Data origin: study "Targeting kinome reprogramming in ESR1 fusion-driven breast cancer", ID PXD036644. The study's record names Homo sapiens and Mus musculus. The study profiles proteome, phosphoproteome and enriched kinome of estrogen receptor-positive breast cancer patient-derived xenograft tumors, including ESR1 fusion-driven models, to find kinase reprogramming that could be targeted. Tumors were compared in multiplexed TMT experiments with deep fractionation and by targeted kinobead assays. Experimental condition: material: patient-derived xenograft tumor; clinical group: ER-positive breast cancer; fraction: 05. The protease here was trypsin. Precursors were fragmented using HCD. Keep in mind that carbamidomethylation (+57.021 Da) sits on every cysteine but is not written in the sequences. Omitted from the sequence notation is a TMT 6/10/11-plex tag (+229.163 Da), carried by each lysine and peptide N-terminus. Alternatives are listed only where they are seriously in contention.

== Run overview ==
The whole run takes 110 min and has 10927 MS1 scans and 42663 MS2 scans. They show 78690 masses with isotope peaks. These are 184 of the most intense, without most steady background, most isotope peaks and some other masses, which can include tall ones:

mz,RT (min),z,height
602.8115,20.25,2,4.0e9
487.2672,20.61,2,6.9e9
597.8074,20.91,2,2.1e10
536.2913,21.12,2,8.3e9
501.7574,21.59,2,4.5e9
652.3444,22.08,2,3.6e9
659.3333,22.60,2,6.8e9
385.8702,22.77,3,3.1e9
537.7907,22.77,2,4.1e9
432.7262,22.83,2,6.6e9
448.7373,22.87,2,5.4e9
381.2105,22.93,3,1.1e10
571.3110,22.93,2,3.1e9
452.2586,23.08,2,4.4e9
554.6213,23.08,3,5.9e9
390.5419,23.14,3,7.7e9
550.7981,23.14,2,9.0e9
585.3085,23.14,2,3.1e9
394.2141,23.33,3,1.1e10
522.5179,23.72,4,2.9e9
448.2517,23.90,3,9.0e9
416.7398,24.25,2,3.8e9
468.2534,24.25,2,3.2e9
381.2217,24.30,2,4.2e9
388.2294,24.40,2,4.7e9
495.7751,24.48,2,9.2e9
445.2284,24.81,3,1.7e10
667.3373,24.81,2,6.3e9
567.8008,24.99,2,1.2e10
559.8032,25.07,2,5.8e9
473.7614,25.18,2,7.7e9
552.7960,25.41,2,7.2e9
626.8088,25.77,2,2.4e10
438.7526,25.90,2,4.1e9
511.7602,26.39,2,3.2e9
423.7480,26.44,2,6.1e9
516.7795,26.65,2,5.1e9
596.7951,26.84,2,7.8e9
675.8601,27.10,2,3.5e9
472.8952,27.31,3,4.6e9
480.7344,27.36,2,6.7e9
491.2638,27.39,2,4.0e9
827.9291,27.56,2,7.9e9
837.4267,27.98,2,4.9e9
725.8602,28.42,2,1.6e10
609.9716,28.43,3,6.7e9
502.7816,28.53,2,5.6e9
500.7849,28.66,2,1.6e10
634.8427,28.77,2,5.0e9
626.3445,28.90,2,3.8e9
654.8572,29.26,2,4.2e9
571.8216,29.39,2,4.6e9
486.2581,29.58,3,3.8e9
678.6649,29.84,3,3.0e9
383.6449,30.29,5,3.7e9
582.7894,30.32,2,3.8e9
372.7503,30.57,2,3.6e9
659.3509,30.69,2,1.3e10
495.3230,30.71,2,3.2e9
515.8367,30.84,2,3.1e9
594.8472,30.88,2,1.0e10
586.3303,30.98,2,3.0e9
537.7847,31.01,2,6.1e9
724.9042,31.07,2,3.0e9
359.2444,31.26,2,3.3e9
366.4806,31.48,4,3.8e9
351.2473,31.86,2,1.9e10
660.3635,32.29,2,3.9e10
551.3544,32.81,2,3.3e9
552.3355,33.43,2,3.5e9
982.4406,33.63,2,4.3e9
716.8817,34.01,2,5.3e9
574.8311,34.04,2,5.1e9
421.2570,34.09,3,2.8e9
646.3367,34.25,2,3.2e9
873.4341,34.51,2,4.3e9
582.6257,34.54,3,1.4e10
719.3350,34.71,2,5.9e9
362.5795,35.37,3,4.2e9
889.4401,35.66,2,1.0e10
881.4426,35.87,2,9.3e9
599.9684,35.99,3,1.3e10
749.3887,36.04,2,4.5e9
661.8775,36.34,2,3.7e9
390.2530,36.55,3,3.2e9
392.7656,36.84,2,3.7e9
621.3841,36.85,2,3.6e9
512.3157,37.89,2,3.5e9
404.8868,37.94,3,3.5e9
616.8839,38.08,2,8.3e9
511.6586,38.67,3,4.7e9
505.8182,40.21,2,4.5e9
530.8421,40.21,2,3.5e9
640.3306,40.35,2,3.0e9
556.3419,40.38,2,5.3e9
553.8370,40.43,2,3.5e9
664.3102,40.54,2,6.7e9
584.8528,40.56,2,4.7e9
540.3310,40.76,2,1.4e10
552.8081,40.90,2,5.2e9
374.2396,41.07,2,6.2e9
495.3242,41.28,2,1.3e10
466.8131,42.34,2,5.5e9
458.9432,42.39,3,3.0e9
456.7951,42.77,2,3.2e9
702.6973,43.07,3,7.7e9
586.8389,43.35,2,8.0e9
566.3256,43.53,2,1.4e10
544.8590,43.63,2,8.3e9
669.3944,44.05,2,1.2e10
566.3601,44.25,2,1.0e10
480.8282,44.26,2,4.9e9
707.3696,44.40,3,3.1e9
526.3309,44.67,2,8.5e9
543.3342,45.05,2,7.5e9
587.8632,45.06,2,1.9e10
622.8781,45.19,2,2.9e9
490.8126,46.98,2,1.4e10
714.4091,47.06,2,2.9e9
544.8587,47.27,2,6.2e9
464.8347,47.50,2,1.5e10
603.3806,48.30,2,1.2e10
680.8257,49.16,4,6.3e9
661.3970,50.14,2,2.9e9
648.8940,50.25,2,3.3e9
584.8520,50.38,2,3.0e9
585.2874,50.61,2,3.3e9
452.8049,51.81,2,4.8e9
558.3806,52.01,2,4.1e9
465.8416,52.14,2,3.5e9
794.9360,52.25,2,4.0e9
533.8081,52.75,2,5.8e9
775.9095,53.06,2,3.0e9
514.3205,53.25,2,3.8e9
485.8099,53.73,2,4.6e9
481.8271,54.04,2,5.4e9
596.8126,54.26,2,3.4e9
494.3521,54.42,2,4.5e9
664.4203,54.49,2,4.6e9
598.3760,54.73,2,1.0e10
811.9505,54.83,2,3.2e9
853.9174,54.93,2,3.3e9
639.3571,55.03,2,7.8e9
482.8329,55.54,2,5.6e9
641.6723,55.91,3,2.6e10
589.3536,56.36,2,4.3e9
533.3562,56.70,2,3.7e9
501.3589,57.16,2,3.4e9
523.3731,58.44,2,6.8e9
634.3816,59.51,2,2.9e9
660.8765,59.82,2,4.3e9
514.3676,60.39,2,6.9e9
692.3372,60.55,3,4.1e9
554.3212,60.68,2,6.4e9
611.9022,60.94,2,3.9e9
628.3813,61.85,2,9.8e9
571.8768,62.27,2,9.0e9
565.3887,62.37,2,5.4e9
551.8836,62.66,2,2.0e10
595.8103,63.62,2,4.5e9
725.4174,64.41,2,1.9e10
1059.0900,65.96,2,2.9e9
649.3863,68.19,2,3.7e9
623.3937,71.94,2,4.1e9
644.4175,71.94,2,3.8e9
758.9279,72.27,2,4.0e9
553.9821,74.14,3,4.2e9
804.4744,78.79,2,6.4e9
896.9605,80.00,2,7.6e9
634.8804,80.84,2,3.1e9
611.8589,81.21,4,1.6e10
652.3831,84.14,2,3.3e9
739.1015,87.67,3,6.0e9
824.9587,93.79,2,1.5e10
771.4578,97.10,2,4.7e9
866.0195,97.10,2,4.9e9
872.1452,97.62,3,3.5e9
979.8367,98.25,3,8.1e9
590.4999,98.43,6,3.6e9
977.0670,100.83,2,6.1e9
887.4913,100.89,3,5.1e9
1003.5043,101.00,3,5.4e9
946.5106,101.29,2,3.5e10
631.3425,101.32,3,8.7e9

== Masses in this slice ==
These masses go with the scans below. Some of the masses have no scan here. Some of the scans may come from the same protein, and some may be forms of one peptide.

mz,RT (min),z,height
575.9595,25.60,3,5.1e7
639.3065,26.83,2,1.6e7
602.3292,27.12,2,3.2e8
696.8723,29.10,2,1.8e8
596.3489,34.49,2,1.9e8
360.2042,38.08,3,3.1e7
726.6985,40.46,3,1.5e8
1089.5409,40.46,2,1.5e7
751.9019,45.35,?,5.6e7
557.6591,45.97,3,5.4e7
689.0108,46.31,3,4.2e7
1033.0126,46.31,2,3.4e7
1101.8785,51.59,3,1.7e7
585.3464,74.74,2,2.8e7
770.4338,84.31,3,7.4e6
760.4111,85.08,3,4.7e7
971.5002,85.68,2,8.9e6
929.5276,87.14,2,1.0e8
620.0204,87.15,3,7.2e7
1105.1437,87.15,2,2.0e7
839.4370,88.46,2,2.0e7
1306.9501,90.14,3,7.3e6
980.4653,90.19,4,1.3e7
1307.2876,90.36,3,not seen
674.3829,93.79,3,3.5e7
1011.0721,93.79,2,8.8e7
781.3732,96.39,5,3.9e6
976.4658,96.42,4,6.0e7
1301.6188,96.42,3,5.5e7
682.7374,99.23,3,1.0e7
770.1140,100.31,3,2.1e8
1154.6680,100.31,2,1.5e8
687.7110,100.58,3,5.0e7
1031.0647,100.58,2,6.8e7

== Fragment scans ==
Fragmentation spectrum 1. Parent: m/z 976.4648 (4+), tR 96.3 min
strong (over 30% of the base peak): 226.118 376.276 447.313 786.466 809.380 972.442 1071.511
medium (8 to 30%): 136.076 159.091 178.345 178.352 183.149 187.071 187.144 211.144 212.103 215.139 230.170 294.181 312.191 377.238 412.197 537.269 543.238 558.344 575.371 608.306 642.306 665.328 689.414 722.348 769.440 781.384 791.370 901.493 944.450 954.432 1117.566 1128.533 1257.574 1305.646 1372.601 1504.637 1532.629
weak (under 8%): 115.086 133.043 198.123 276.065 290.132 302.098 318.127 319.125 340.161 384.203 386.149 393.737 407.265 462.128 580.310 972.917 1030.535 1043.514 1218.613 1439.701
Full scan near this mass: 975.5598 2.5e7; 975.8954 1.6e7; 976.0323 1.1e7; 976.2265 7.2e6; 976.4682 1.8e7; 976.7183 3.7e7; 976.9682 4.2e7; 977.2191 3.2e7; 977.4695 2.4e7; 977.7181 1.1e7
Candidate: FCAGGSYVGEDCPQWMVPITISTSEDPNQAK
Confidence: 0.99
Identified fragments:
376.28,y(1)
447.31,y(2)
575.37,y(3)
689.41,y(4)
786.47,y(5)
393.74,y(5)^2
901.49,y(6)
1030.54,y(7)
1117.57,y(8)
1218.61,y(9)
1305.65,y(10)
377.24,b(1)
537.27,b(2)
608.31,b(3)
665.33,b(4)
722.35,b(5)
809.38,b(6)
972.44,b(7)
1071.51,b(8)
1128.53,b(9)
1257.57,b(10)
1372.60,b(11)
1532.63,b(12)
558.34,y(3)-NH3
769.44,y(5)-NH3
791.37,b(6)-H2O
954.43,b(7)-H2O
580.31,a(3)
781.38,a(6)
944.45,a(7)
1043.51,a(8)
1504.64,a(12)
183.15,int PI-CO
187.07,int GE
187.14,int IT-CO
198.12,int PQ-CO
211.14,int PI
212.10,int PN
215.14,int IT
226.12,int PQ
276.07,int DC
290.13,int WM-CO
294.18,int PIT-H2O
302.10,int GED
312.19,int PIT
318.13,int WM
340.16,int PNQ
386.15,int CPQ
412.20,int PQW
462.13,int GEDC
543.24,int PQWM
642.31,int PQWMV
133.04,immonium C(cam)
136.08,immonium Y
159.09,immonium W
230.17,whole tag

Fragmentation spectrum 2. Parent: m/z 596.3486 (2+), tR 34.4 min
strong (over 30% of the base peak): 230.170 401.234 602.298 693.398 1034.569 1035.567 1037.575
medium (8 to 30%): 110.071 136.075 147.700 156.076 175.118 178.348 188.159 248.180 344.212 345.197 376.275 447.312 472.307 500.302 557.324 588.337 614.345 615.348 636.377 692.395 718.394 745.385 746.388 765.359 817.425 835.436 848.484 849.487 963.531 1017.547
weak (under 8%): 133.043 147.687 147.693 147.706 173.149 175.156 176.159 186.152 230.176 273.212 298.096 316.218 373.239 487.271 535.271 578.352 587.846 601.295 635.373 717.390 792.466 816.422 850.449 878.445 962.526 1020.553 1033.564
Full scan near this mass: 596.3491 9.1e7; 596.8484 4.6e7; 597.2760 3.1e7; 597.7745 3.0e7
Candidate: NGVGGMAK
Confidence: 0.99
Identified fragments:
376.28,y(1)
447.31,y(2)
578.35,y(3)
635.37,y(4)
692.40,y(5)
848.48,y(7)
344.21,b(1)
401.23,b(2)
500.30,b(3)
557.32,b(4)
614.35,b(5)
745.39,b(6)
816.42,b(7)
316.22,a(1)
373.24,a(2)
472.31,a(3)
717.39,a(6)
230.17,whole tag

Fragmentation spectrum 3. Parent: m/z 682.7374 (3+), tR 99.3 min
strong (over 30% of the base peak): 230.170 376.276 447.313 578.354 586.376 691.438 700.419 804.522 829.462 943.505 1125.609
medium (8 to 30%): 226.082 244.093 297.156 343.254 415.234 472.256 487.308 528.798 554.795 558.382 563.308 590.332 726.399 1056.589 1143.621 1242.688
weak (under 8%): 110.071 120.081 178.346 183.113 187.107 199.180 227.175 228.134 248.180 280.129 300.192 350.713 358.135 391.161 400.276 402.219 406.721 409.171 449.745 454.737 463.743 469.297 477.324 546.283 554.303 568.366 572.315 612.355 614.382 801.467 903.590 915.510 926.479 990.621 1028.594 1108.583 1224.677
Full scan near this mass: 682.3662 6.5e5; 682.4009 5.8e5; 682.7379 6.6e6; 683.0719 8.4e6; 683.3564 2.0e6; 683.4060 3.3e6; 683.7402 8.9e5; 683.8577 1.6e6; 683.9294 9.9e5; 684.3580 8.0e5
Candidate: LGSVNENLSVLLMAK
Confidence: 0.99
Identified fragments:
376.28,y(1)
447.31,y(2)
578.35,y(3)
691.44,y(4)
804.52,y(5)
903.59,y(6)
990.62,y(7)
343.25,b(1)
400.28,b(2)
487.31,b(3)
586.38,b(4)
700.42,b(5)
829.46,b(6)
943.51,b(7)
1056.59,b(8)
1143.62,b(9)
1242.69,b(10)
469.30,b(3)-H2O
568.37,b(4)-H2O
926.48,b(7)-NH3
1125.61,b(9)-H2O
1224.68,b(10)-H2O
558.38,a(4)
801.47,a(6)
915.51,a(7)
1028.59,a(8)
187.11,int SV
199.18,int LL-CO
226.08,int NE-H2O
227.18,int LL
228.13,int NL
244.09,int NE
300.19,int LSV
358.14,int NEN
230.17,whole tag

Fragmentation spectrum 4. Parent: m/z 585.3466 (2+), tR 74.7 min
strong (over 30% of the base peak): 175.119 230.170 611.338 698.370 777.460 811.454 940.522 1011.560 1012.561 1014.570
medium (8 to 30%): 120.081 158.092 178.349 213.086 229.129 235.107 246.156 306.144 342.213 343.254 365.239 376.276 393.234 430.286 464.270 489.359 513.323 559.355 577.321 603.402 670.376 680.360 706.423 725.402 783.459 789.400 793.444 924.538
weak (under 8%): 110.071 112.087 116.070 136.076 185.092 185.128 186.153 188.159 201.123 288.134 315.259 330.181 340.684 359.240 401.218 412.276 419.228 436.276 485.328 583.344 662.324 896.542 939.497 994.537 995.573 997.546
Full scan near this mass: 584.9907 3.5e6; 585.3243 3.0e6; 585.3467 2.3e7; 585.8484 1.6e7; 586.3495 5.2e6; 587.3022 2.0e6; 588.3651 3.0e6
Candidate: YAFSLLAR
Confidence: 0.99
Identified fragments:
175.12,y(1)
246.16,y(2)
359.24,y(3)
559.36,y(5)
706.42,y(6)
777.46,y(7)
393.23,b(1)
464.27,b(2)
611.34,b(3)
698.37,b(4)
811.45,b(5)
924.54,b(6)
995.57,b(7)
158.09,y(1)-NH3
229.13,y(2)-NH3
342.21,y(3)-NH3
680.36,b(4)-H2O
793.44,b(5)-H2O
365.24,a(1)
436.28,a(2)
583.34,a(3)
670.38,a(4)
783.46,a(5)
896.54,a(6)
185.13,int LA
201.12,int SL
235.11,int FS
288.13,int AFS-H2O
306.14,int AFS
419.23,int AFSL
112.09,immonium R-NH3
120.08,immonium F
136.08,immonium Y
230.17,whole tag

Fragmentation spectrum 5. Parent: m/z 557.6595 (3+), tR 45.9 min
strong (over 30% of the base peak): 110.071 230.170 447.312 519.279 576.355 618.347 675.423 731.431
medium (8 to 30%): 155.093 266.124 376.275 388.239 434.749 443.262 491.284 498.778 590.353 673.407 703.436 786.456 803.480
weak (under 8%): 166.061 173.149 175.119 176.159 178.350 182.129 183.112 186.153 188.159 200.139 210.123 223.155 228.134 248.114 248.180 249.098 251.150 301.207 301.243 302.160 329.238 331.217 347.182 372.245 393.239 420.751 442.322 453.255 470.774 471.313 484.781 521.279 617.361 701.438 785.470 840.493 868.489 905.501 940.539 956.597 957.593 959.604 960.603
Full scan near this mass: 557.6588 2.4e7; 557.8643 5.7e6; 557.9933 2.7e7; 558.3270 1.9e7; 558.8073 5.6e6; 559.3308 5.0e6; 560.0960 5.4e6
Candidate: TGMVIHQVEAK
Confidence: 0.99
Identified fragments:
376.28,y(1)
447.31,y(2)
576.36,y(3)
675.42,y(4)
803.48,y(5)
940.54,y(6)
470.77,y(6)^2
331.22,b(1)
388.24,b(2)
519.28,b(3)
618.35,b(4)
731.43,b(5)
868.49,b(6)
434.75,b(6)^2
498.78,b(7)^2
785.47,y(5)-H2O
786.46,y(5)-NH3
393.24,y(5)-H2O^2
491.28,a(3)
590.35,a(4)
703.44,a(5)
840.49,a(6)
200.14,int QV-CO
223.16,int IH-CO
228.13,int QV
251.15,int IH
266.12,int HQ
110.07,immonium H
230.17,whole tag

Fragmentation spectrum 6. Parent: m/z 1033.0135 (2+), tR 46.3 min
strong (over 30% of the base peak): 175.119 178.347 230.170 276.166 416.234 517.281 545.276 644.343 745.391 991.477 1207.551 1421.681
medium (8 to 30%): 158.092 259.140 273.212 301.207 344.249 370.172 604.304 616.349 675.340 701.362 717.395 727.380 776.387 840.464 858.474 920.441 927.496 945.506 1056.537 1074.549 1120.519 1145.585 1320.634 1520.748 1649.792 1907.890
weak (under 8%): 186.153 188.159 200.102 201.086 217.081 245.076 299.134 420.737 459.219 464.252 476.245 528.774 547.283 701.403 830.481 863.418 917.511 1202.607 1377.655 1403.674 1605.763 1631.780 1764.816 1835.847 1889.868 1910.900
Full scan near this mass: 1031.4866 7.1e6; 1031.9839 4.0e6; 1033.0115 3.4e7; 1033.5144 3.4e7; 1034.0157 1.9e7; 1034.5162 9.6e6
Candidate: ADEVTLSEAGSTAGAAETR
Confidence: 0.99
Identified fragments:
175.12,y(1)
276.17,y(2)
476.25,y(4)
547.28,y(5)
604.30,y(6)
675.34,y(7)
776.39,y(8)
863.42,y(9)
920.44,y(10)
991.48,y(11)
1120.52,y(12)
1207.55,y(13)
1320.63,y(14)
1421.68,y(15)
1520.75,y(16)
1649.79,y(17)
1764.82,y(18)
301.21,b(1)
416.23,b(2)
545.28,b(3)
644.34,b(4)
745.39,b(5)
858.47,b(6)
945.51,b(7)
1074.55,b(8)
1145.59,b(9)
1202.61,b(10)
158.09,y(1)-NH3
259.14,y(2)-NH3
459.22,y(4)-NH3
1403.67,y(15)-H2O
1631.78,y(17)-H2O
727.38,b(5)-H2O
840.46,b(6)-H2O
927.50,b(7)-H2O
1056.54,b(8)-H2O
273.21,a(1)
517.28,a(3)
616.35,a(4)
717.40,a(5)
830.48,a(6)
917.51,a(7)
200.10,int AGA
201.09,int EA
217.08,int SE
245.08,int DE
230.17,whole tag

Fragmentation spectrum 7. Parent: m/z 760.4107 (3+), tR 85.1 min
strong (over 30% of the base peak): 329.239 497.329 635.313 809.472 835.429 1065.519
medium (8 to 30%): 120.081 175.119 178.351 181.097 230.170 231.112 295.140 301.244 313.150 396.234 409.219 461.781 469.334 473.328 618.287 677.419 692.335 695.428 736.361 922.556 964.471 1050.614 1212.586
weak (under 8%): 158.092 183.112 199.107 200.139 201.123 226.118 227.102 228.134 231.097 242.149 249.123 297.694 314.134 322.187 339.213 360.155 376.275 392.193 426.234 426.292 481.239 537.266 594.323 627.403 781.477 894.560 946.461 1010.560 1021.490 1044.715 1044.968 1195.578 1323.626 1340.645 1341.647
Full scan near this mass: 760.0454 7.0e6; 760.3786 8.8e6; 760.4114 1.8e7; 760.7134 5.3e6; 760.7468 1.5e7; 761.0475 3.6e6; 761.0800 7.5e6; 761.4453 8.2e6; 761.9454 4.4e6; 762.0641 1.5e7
Candidate: no confident match

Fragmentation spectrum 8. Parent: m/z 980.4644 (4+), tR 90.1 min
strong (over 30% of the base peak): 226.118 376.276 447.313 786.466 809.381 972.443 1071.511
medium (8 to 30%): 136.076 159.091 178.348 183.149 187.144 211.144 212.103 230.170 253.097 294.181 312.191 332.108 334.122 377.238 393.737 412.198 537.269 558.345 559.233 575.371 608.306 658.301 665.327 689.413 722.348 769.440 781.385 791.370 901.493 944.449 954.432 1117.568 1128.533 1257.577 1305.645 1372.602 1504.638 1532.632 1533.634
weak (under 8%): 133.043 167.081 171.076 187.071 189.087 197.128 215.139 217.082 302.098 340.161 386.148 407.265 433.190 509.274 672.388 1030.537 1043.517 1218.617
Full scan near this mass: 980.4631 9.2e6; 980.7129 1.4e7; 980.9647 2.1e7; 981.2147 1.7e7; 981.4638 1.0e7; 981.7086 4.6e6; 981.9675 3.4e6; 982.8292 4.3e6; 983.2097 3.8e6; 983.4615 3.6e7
Against scan 1, this peptide measures about 16.00 Da heavier. The peaks in common include that scan's y(4), y(5), y(5)^2, y(6), y(7), y(8), y(9) and y(10).
Candidate: FCAGGSYVGEDCPQWM[Oxidation]VPITISTSEDPNQAK
Confidence: 0.99
Identified fragments:
376.28,y(1)
447.31,y(2)
575.37,y(3)
689.41,y(4)
786.47,y(5)
393.74,y(5)^2
901.49,y(6)
1030.54,y(7)
1117.57,y(8)
1218.62,y(9)
1305.65,y(10)
377.24,b(1)
537.27,b(2)
608.31,b(3)
665.33,b(4)
722.35,b(5)
809.38,b(6)
972.44,b(7)
1071.51,b(8)
1128.53,b(9)
1257.58,b(10)
1372.60,b(11)
1532.63,b(12)
558.35,y(3)-NH3
672.39,y(4)-NH3
769.44,y(5)-NH3
791.37,b(6)-H2O
954.43,b(7)-H2O
509.27,a(2)
781.39,a(6)
944.45,a(7)
1043.52,a(8)
1504.64,a(12)
171.08,int ST-H2O
183.15,int PI-CO
187.07,int GE
187.14,int IT-CO
189.09,int ST
197.13,int VP
211.14,int PI
212.10,int PN
215.14,int IT
217.08,int SE
226.12,int PQ
294.18,int PIT-H2O
302.10,int GED
312.19,int PIT
332.11,int SED
334.12,int WM[Oxidation]
340.16,int PNQ
386.15,int CPQ
412.20,int PQW
433.19,int WM[Oxidation]V
559.23,int PQWM[Oxidation]
658.30,int PQWM[Oxidation]V
133.04,immonium C(cam)
136.08,immonium Y
159.09,immonium W
230.17,whole tag
1533.63,b(12) 13C

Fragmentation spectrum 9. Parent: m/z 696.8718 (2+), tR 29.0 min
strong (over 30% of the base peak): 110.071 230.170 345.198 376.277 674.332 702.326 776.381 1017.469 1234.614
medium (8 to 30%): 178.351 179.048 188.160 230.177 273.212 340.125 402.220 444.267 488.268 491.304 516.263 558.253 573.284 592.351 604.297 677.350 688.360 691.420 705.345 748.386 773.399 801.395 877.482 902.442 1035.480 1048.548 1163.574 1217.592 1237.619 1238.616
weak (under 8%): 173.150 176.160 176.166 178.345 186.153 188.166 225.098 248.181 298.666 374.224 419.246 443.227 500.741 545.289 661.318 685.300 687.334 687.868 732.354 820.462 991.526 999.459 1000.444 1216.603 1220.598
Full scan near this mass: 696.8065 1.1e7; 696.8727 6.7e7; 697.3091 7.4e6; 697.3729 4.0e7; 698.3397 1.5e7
Candidate: DGNGEVTDK
Confidence: 0.99
Identified fragments:
376.28,y(1)
491.30,y(2)
592.35,y(3)
691.42,y(4)
820.46,y(5)
877.48,y(6)
991.53,y(7)
1048.55,y(8)
345.20,b(1)
402.22,b(2)
516.26,b(3)
573.28,b(4)
702.33,b(5)
801.40,b(6)
902.44,b(7)
1017.47,b(8)
685.30,b(5)-NH3
999.46,b(8)-H2O
1000.44,b(8)-NH3
374.22,a(2)
488.27,a(3)
545.29,a(4)
674.33,a(5)
773.40,a(6)
687.87,precursor-H2O^2
688.36,precursor-NH3^2
230.17,whole tag

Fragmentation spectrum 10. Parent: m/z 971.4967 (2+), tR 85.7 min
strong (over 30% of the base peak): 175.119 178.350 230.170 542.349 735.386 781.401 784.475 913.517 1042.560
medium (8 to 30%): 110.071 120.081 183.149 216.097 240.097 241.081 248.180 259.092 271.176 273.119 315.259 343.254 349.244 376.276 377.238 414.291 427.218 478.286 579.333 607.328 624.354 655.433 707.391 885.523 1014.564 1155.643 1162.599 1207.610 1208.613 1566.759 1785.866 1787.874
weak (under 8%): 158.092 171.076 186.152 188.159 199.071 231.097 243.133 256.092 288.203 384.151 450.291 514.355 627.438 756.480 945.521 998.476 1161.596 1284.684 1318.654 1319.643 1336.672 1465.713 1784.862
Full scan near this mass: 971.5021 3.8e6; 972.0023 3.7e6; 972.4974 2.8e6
Candidate: FTEQPITDFCSVIR
Confidence: 0.99
Identified fragments:
175.12,y(1)
288.20,y(2)
781.40,y(6)
1207.61,y(10)
377.24,b(1)
478.29,b(2)
607.33,b(3)
735.39,b(4)
945.52,b(6)
1161.60,b(8)
158.09,y(1)-NH3
271.18,y(2)-NH3
1318.65,y(11)-NH3
349.24,a(1)
450.29,a(2)
579.33,a(3)
707.39,a(4)
427.22,int PITD
120.08,immonium F
230.17,whole tag
1162.60,b(8) 13C

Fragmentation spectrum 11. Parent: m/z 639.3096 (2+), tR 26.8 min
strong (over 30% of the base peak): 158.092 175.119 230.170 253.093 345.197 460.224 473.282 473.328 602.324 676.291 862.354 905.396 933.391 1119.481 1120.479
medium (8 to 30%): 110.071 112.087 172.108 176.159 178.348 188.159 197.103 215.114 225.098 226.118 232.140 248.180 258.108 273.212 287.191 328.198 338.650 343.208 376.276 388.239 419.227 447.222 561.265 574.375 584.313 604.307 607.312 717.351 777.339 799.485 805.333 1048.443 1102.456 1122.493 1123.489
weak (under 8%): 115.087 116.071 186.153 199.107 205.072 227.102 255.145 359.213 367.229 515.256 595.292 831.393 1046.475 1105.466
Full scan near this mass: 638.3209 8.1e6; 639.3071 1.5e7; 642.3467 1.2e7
Candidate: GCNDEGALGR
Confidence: 0.99
Identified fragments:
175.12,y(1)
232.14,y(2)
473.28,y(5)
602.32,y(6)
717.35,y(7)
831.39,y(8)
287.19,b(1)
447.22,b(2)
561.27,b(3)
676.29,b(4)
805.33,b(5)
862.35,b(6)
933.39,b(7)
1046.48,b(8)
158.09,y(1)-NH3
215.11,y(2)-NH3
328.20,y(3)-NH3
584.31,y(6)-H2O
419.23,a(2)
777.34,a(5)
905.40,a(7)
258.11,int EGA
112.09,immonium R-NH3
230.17,whole tag

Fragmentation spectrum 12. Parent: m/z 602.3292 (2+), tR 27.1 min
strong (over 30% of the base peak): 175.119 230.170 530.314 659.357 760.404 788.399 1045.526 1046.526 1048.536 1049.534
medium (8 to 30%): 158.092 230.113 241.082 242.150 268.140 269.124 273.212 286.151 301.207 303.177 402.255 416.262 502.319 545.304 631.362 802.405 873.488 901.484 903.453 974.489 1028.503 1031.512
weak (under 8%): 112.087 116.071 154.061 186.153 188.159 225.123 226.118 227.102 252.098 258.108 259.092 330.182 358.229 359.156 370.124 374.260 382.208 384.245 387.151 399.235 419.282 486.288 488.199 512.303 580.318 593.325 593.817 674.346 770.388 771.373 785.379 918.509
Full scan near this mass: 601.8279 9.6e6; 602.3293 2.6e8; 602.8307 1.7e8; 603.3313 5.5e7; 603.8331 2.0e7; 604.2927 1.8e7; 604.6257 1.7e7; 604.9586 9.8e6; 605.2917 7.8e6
Candidate: ATQEELQR
Confidence: 0.99
Identified fragments:
175.12,y(1)
303.18,y(2)
416.26,y(3)
545.30,y(4)
674.35,y(5)
802.41,y(6)
903.45,y(7)
301.21,b(1)
402.26,b(2)
530.31,b(3)
659.36,b(4)
788.40,b(5)
901.48,b(6)
158.09,y(1)-NH3
286.15,y(2)-NH3
399.24,y(3)-NH3
785.38,y(6)-NH3
384.25,b(2)-H2O
512.30,b(3)-H2O
770.39,b(5)-H2O
771.37,b(5)-NH3
273.21,a(1)
374.26,a(2)
502.32,a(3)
631.36,a(4)
760.40,a(5)
873.49,a(6)
593.33,precursor-H2O^2
593.82,precursor-NH3^2
230.11,int TQ
241.08,int EE-H2O
242.15,int LQ
258.11,int QE
259.09,int EE
359.16,int TQE
387.15,int QEE
488.20,int TQEE
112.09,immonium R-NH3
230.17,whole tag

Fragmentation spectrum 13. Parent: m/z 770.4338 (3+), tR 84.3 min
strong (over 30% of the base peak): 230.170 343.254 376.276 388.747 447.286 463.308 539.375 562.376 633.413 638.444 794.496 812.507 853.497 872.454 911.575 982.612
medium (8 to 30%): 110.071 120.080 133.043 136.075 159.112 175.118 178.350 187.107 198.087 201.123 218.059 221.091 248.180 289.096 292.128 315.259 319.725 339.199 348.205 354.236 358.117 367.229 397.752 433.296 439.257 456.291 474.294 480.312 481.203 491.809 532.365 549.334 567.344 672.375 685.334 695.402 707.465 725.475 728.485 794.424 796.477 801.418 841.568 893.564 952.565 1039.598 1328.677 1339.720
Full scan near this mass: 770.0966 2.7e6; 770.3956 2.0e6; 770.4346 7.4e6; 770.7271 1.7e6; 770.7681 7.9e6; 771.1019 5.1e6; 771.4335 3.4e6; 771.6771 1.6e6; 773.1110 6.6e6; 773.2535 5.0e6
Candidate: LPVVSSVACGASVGYAVSK
Confidence: 0.99
Identified fragments:
376.28,y(1)
463.31,y(2)
562.38,y(3)
633.41,y(4)
796.48,y(5)
853.50,y(6)
952.57,y(7)
1039.60,y(8)
343.25,b(1)
539.38,b(3)
638.44,b(4)
725.48,b(5)
812.51,b(6)
911.58,b(7)
982.61,b(8)
707.47,b(5)-H2O
794.50,b(6)-H2O
893.56,b(7)-H2O
1339.72,b(12)-H2O
315.26,a(1)
159.11,int VS-CO
187.11,int VS
218.06,int CG
221.09,int GY
289.10,int ACG
292.13,int GYA
133.04,immonium C(cam)
136.08,immonium Y
230.17,whole tag

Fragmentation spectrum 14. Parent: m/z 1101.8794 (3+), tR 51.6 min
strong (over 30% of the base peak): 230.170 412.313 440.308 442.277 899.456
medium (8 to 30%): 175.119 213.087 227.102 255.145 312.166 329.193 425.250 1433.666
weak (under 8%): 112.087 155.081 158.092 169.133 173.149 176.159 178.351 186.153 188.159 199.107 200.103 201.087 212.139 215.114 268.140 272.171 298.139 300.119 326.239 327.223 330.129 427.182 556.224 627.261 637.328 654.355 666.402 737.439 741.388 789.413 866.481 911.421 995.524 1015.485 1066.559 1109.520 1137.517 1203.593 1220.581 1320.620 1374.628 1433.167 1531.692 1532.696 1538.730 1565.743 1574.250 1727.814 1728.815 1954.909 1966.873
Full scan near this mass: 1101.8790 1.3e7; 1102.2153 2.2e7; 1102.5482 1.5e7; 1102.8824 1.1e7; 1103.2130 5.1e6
Candidate: PIPEAEEAQRPEPVGTSSNADSASPDLGPR
Confidence: 0.99
Identified fragments:
175.12,y(1)
272.17,y(2)
329.19,y(3)
442.28,y(4)
654.36,y(6)
741.39,y(7)
899.46,y(9)
1531.69,y(16)
1727.81,y(18)
327.22,b(1)
440.31,b(2)
666.40,b(4)
737.44,b(5)
866.48,b(6)
995.52,b(7)
1066.56,b(8)
158.09,y(1)-NH3
255.15,y(2)-NH3
312.17,y(3)-NH3
425.25,y(4)-NH3
637.33,y(6)-NH3
412.31,a(2)
155.08,int GP
199.11,int PE-CO
200.10,int AQ
201.09,int EA
213.09,int PD
227.10,int PE
298.14,int PEA
300.12,int SPD
330.13,int EAE
427.18,int PEAE
556.22,int PEAEE
627.26,int PEAEEA
112.09,immonium R-NH3
230.17,whole tag
1532.70,y(16) 13C
1728.82,y(18) 13C

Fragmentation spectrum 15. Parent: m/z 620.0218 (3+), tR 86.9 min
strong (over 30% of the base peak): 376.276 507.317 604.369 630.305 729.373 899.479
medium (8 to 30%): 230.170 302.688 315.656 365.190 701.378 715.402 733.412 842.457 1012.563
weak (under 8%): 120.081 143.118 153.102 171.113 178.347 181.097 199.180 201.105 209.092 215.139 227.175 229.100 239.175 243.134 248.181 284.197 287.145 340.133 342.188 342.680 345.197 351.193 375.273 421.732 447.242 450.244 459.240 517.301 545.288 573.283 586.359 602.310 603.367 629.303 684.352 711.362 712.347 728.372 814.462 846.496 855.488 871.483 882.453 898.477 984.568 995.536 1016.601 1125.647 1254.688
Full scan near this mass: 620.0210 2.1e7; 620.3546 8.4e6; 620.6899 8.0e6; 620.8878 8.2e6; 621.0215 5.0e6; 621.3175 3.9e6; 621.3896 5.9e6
Candidate: DNNGVIGLLEPMK
Confidence: 0.99
Identified fragments:
376.28,y(1)
507.32,y(2)
604.37,y(3)
302.69,y(3)^2
733.41,y(4)
846.50,y(5)
1016.60,y(7)
345.20,b(1)
459.24,b(2)
573.28,b(3)
630.31,b(4)
729.37,b(5)
842.46,b(6)
899.48,b(7)
1012.56,b(8)
1125.65,b(9)
1254.69,b(10)
586.36,y(3)-H2O
715.40,y(4)-H2O
711.36,b(5)-H2O
712.35,b(5)-NH3
882.45,b(7)-NH3
995.54,b(8)-NH3
545.29,a(3)
602.31,a(4)
701.38,a(5)
814.46,a(6)
871.48,a(7)
984.57,a(8)
143.12,int IG-CO
171.11,int IG
199.18,int LL-CO
201.11,int PM-CO
215.14,int LE-CO
227.18,int LL
229.10,int PM
243.13,int LE
284.20,int IGL
230.17,whole tag

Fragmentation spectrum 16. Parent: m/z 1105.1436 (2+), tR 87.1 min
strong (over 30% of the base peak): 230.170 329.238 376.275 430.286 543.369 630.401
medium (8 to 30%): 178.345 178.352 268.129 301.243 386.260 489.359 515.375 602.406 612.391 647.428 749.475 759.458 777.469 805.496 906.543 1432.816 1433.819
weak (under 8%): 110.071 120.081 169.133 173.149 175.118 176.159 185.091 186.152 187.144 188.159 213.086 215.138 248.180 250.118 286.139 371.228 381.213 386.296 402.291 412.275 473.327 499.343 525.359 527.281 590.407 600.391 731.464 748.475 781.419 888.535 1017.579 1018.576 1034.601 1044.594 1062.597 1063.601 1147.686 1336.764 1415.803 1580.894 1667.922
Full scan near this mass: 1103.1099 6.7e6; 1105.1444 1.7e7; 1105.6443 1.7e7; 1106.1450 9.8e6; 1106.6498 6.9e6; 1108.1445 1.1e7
Candidate: VTLSFPSTLQTGTGTLK
Confidence: 0.99
Identified fragments:
376.28,y(1)
489.36,y(2)
590.41,y(3)
647.43,y(4)
748.48,y(5)
805.50,y(6)
906.54,y(7)
1034.60,y(8)
1147.69,y(9)
1432.82,y(12)
329.24,b(1)
430.29,b(2)
543.37,b(3)
630.40,b(4)
777.47,b(5)
1062.60,b(8)
888.54,y(7)-H2O
1017.58,y(8)-NH3
1415.80,y(12)-NH3
412.28,b(2)-H2O
525.36,b(3)-H2O
612.39,b(4)-H2O
759.46,b(5)-H2O
1044.59,b(8)-H2O
301.24,a(1)
402.29,a(2)
515.38,a(3)
602.41,a(4)
749.48,a(5)
185.09,int PS
187.14,int TL-CO
215.14,int TL
268.13,int PST-H2O
286.14,int PST
527.28,int PSTLQ
120.08,immonium F
230.17,whole tag
1063.60,b(8) 13C
1433.82,y(12) 13C

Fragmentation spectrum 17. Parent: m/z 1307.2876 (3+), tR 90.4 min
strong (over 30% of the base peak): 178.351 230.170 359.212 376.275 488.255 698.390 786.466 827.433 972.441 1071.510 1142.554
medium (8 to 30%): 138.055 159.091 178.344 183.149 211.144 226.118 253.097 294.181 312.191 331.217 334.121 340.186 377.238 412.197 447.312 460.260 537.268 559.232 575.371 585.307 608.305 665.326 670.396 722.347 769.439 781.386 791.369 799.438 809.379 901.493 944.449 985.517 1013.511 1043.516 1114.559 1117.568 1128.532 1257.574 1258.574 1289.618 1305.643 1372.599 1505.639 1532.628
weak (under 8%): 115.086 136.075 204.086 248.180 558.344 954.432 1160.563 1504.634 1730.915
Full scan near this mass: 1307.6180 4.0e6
Candidate: FCAGGSYVGEDCPQWM[Oxidation]VPITISTSEDPNQAK via the M+1 peak
Confidence: 0.60
Alternative assignments: FCAGGSYVGEDCPQW[Oxidation]MVPITISTSEDPNQAK via the M+1 peak, probability 0.15; FCAGGSYVGEDCP[Oxidation]QWMVPITISTSEDPNQAK via the M+1 peak, probability 0.10; FCAGGSYVGEDCPQWMVP[Oxidation]ITISTSEDPNQAK via the M+1 peak, probability 0.10
Same sequence; the site is what is uncertain.
Identified fragments under the best match:
376.28,y(1)
447.31,y(2)
575.37,y(3)
786.47,y(5)
901.49,y(6)
1117.57,y(8)
1305.64,y(10)
377.24,b(1)
537.27,b(2)
608.31,b(3)
665.33,b(4)
722.35,b(5)
809.38,b(6)
972.44,b(7)
1071.51,b(8)
1128.53,b(9)
1257.57,b(10)
1372.60,b(11)
1532.63,b(12)
558.34,y(3)-NH3
769.44,y(5)-NH3
1013.51,y(7)-NH3
791.37,b(6)-H2O
954.43,b(7)-H2O
781.39,a(6)
944.45,a(7)
1043.52,a(8)
1504.63,a(12)
294.18,int PIT-H2O
312.19,int PIT
412.20,int PQW
559.23,int PQWM[Oxidation]
136.08,immonium Y
159.09,immonium W
230.17,whole tag
1258.57,b(10) 13C
1505.64,a(12) 13C

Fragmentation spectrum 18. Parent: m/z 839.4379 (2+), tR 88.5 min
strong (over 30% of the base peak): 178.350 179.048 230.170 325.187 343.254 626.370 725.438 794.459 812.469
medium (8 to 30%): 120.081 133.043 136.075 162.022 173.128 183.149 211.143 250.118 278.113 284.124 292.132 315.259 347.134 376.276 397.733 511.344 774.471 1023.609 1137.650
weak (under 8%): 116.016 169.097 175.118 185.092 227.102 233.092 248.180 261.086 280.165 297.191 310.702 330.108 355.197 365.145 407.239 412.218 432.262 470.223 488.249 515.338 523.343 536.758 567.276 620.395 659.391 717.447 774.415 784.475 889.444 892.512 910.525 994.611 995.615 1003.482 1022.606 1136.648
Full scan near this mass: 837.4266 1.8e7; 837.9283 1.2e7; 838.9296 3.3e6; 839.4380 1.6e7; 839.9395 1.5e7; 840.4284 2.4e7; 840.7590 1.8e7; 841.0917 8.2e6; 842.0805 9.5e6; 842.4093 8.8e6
Candidate: LPADVSPINYSLC
Confidence: 0.99
Identified fragments:
179.05,y(1)
292.13,y(2)
343.25,b(1)
511.34,b(3)
626.37,b(4)
725.44,b(5)
812.47,b(6)
1022.61,b(8)
1136.65,b(9)
794.46,b(6)-H2O
315.26,a(1)
784.48,a(6)
994.61,a(8)
169.10,int PA
183.15,int PI-CO
185.09,int SP
211.14,int PI
250.12,int NY-CO
278.11,int NY
284.12,int PAD
325.19,int PIN
347.13,int NYS-H2O
365.15,int NYS
412.22,int SPIN
470.22,int PADVS
488.25,int PINY
567.28,int PADVSP
133.04,immonium C(cam)
136.08,immonium Y
230.17,whole tag

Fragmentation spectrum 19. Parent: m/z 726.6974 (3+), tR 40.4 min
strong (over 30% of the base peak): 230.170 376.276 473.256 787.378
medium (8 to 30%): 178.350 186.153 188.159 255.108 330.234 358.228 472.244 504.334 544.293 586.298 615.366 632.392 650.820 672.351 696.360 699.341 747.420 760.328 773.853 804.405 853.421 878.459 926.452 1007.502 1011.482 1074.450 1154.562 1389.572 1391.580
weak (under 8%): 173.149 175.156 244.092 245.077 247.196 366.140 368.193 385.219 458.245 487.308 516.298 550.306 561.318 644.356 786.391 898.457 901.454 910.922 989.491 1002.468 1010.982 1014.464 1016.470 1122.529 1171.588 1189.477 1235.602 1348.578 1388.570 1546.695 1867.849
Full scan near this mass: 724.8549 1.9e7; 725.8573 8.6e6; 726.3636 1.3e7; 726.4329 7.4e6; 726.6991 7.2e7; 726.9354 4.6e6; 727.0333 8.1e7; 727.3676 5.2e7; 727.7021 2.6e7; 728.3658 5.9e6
Candidate: QDAQDRLDEMDQQK
Confidence: 0.99
Identified fragments:
376.28,y(1)
504.33,y(2)
632.39,y(3)
747.42,y(4)
878.46,y(5)
1007.50,y(6)
1122.53,y(7)
1235.60,y(8)
696.36,y(9)^2
853.42,y(12)^2
358.23,b(1)
473.26,b(2)
544.29,b(3)
672.35,b(4)
787.38,b(5)
472.24,b(6)^2
1171.59,b(8)
586.30,b(8)^2
650.82,b(9)^2
1546.70,b(11)
773.85,b(11)^2
487.31,y(2)-NH3
615.37,y(3)-NH3
989.49,y(6)-H2O
926.45,b(6)-NH3
1154.56,b(8)-NH3
330.23,a(1)
516.30,a(3)
644.36,a(4)
244.09,int QD
245.08,int DE
385.22,int DRL
230.17,whole tag

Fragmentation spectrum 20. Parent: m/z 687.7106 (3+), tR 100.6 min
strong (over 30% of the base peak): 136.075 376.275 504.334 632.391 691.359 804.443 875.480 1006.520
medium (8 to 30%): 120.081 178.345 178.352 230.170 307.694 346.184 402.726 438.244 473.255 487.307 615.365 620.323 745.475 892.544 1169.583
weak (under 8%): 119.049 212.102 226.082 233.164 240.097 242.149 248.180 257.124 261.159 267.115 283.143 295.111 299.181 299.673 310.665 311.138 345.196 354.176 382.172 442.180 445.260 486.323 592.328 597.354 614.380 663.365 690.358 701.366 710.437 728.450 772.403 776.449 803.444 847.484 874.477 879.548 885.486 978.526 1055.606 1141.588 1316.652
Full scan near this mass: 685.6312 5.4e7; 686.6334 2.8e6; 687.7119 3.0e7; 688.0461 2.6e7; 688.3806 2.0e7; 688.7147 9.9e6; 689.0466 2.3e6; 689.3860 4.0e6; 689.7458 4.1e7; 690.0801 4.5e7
Candidate: DQFALAMYFIQQK
Confidence: 0.99
Identified fragments:
376.28,y(1)
504.33,y(2)
632.39,y(3)
745.48,y(4)
892.54,y(5)
1055.61,y(6)
345.20,b(1)
473.26,b(2)
620.32,b(3)
691.36,b(4)
804.44,b(5)
875.48,b(6)
1006.52,b(7)
1169.58,b(8)
1316.65,b(9)
486.32,y(2)-H2O
487.31,y(2)-NH3
614.38,y(3)-H2O
615.37,y(3)-NH3
728.45,y(4)-NH3
445.26,a(2)
592.33,a(3)
663.37,a(4)
776.45,a(5)
847.48,a(6)
978.53,a(7)
1141.59,a(8)
233.16,int FI-CO
242.15,int IQ
257.12,int QQ
261.16,int FI
267.12,int MY-CO
283.14,int YF-CO
295.11,int MY
311.14,int YF
442.18,int MYF
120.08,immonium F
136.08,immonium Y
230.17,whole tag

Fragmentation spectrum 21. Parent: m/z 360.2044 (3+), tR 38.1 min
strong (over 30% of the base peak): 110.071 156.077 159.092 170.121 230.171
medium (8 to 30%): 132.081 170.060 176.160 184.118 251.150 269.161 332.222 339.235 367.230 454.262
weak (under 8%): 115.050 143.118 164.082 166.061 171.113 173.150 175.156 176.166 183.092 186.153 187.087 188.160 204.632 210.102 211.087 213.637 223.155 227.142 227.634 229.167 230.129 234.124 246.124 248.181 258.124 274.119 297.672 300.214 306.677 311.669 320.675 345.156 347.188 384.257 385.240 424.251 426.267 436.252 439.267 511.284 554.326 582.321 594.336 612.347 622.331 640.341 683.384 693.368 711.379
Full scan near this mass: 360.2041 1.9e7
Candidate: HSWAVLH
Confidence: 0.95
Identified fragments:
156.08,y(1)
269.16,y(2)
439.27,y(4)
367.23,b(1)
184.12,b(1)^2
454.26,b(2)
227.63,b(2)^2
640.34,b(3)
320.68,b(3)^2
711.38,b(4)
251.15,y(2)-H2O
436.25,b(2)-H2O
622.33,b(3)-H2O
311.67,b(3)-H2O^2
693.37,b(4)-H2O
347.19,b(4)-H2O^2
339.24,a(1)
426.27,a(2)
612.35,a(3)
683.38,a(4)
143.12,int AV-CO
171.11,int AV
230.13,int WA-CO
246.12,int SW-CO
258.12,int WA
274.12,int SW
345.16,int SWA
110.07,immonium H
159.09,immonium W
230.17,whole tag

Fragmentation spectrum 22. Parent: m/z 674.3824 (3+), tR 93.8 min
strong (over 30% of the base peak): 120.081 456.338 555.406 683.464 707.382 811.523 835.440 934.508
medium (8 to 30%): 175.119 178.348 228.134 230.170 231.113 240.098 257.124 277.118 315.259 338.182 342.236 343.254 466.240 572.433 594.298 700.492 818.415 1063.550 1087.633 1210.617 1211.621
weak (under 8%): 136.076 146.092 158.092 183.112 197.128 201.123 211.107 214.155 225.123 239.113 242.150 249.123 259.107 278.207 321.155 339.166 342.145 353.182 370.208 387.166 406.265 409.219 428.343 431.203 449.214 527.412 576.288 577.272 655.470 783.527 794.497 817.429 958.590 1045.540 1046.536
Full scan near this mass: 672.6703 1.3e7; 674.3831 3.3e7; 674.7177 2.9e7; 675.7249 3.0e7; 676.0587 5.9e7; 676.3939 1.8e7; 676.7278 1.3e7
Candidate: ILVQQFEVQLQQYR
Confidence: 0.99
Identified fragments:
175.12,y(1)
338.18,y(2)
466.24,y(3)
594.30,y(4)
707.38,y(5)
835.44,y(6)
934.51,y(7)
1063.55,y(8)
1210.62,y(9)
343.25,b(1)
456.34,b(2)
555.41,b(3)
683.46,b(4)
811.52,b(5)
958.59,b(6)
1087.63,b(7)
158.09,y(1)-NH3
321.16,y(2)-NH3
449.21,y(3)-NH3
576.29,y(4)-H2O
577.27,y(4)-NH3
818.42,y(6)-NH3
1045.54,y(8)-H2O
794.50,b(5)-NH3
315.26,a(1)
428.34,a(2)
527.41,a(3)
655.47,a(4)
783.53,a(5)
214.16,int QL-CO
228.13,int VQ
242.15,int QL
249.12,int FE-CO
257.12,int QQ
259.11,int FE-H2O
277.12,int FE
370.21,int QLQ
120.08,immonium F
136.08,immonium Y
230.17,whole tag
1046.54,y(8)-H2O 13C
1211.62,y(9) 13C

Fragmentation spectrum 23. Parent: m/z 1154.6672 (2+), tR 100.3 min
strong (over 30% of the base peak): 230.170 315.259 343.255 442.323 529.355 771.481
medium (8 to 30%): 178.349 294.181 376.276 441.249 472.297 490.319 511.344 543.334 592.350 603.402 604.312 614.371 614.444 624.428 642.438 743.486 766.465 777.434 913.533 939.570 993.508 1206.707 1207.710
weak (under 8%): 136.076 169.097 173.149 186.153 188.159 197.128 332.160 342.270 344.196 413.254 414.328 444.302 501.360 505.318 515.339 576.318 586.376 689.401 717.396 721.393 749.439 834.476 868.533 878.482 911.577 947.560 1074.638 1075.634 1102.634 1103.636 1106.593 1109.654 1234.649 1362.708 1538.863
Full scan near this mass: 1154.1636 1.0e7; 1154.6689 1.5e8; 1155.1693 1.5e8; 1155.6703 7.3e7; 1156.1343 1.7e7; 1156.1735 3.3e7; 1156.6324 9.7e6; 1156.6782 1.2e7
Candidate: IVSLEPAYPPVFYLNK
Confidence: 0.99
Identified fragments:
376.28,y(1)
490.32,y(2)
603.40,y(3)
766.47,y(4)
913.53,y(5)
1109.65,y(7)
1206.71,y(8)
343.26,b(1)
442.32,b(2)
529.36,b(3)
642.44,b(4)
771.48,b(5)
868.53,b(6)
939.57,b(7)
1102.63,b(8)
586.38,y(3)-NH3
749.44,y(4)-NH3
511.34,b(3)-H2O
624.43,b(4)-H2O
315.26,a(1)
414.33,a(2)
501.36,a(3)
614.44,a(4)
743.49,a(5)
911.58,a(7)
1074.64,a(8)
169.10,int PA
197.13,int PV
294.18,int PPV
332.16,int PAY
344.20,int PVF
441.25,int PPVF
604.31,int PPVFY
717.40,int PPVFYL
136.08,immonium Y
230.17,whole tag
1103.64,b(8) 13C
1207.71,y(8) 13C

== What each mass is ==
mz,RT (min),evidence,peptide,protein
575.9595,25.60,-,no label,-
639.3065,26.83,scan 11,GCNDEGALGR,Rcc1
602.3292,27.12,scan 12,ATQEELQR,EPS8L1
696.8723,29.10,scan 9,DGNGEVTDK,DSG2
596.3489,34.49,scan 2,NGVGGMAK,DSG2
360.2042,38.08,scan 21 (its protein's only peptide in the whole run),HSWAVLH,GFER (rests on one peptide)
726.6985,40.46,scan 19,QDAQDRLDEMDQQK,EPS15L1
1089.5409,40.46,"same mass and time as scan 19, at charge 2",QDAQDRLDEMDQQK,EPS15L1
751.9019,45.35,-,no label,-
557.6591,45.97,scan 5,TGMVIHQVEAK,SPIN1 (or a close relative)
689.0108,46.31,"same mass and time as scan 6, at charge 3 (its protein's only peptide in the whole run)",ADEVTLSEAGSTAGAAETR,PALM (rests on one peptide)
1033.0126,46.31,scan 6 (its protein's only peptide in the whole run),ADEVTLSEAGSTAGAAETR,PALM (rests on one peptide)
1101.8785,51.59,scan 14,PIPEAEEAQRPEPVGTSSNADSASPDLGPR,EPS8L1
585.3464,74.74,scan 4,YAFSLLAR,EPS8L1
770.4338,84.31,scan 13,LPVVSSVACGASVGYAVSK,Rcc1
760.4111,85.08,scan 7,no label,-
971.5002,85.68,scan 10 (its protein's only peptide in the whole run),FTEQPITDFCSVIR,ZNF277 (rests on one peptide)
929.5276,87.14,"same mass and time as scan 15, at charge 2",DNNGVIGLLEPMK,Rcc1
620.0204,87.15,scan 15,DNNGVIGLLEPMK,Rcc1
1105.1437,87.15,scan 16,VTLSFPSTLQTGTGTLK,NPEPPS (or a close relative)
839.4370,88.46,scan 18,LPADVSPINYSLC,NPEPPS
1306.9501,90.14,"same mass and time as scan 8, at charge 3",FCAGGSYVGEDCPQWM[Oxidation]VPITISTSEDPNQAK,NPEPPS
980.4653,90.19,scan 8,FCAGGSYVGEDCPQWM[Oxidation]VPITISTSEDPNQAK,NPEPPS
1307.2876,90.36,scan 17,FCAGGSYVGEDCPQWM[Oxidation]VPITISTSEDPNQAK via the M+1 peak (site uncertain),NPEPPS
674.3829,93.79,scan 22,ILVQQFEVQLQQYR,NUP58
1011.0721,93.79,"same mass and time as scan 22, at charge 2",ILVQQFEVQLQQYR,NUP58
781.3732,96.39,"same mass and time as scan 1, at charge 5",FCAGGSYVGEDCPQWMVPITISTSEDPNQAK,NPEPPS
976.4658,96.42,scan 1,FCAGGSYVGEDCPQWMVPITISTSEDPNQAK,NPEPPS
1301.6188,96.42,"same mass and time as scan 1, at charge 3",FCAGGSYVGEDCPQWMVPITISTSEDPNQAK,NPEPPS
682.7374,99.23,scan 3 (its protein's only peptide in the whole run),LGSVNENLSVLLMAK,ENOSF1 (rests on one peptide)
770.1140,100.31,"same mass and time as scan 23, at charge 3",IVSLEPAYPPVFYLNK,DSG2
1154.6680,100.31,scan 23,IVSLEPAYPPVFYLNK,DSG2
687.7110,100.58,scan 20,DQFALAMYFIQQK,EPS15L1
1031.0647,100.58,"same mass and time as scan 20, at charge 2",DQFALAMYFIQQK,EPS15L1

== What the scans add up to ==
- Scans 1, 8, 16, 17 and 18: 3 peptides of Puromycin-sensitive aminopeptidase (NPEPPS, P55786). These scans cover residues 54-66, 129-145 and 526-556 of its 919 residues. 1 of the peptides could also come from a close relative.
- Scans 2, 9 and 23: 3 peptides of Desmoglein-2 (DSG2, Q14126). These scans cover residues 200-215, 243-251 and 685-692 of its 1118 residues.
- Scans 4, 12 and 14: 3 peptides of Epidermal growth factor receptor kinase substrate 8-like protein 1 (EPS8L1, Q8TE68). These scans cover residues 172-179, 216-245 and 325-332 of its 723 residues.
- Scans 11, 13 and 15: 3 peptides of Regulator of chromosome condensation (Rcc1, Q8VE37, Mus musculus). These scans cover residues 92-101, 148-160 and 344-362 of its 421 residues.
- Scans 19 and 20: 2 peptides of Epidermal growth factor receptor substrate 15-like 1 (EPS15L1, Q9UBC2). These scans cover residues 331-343 and 443-456 of its 864 residues.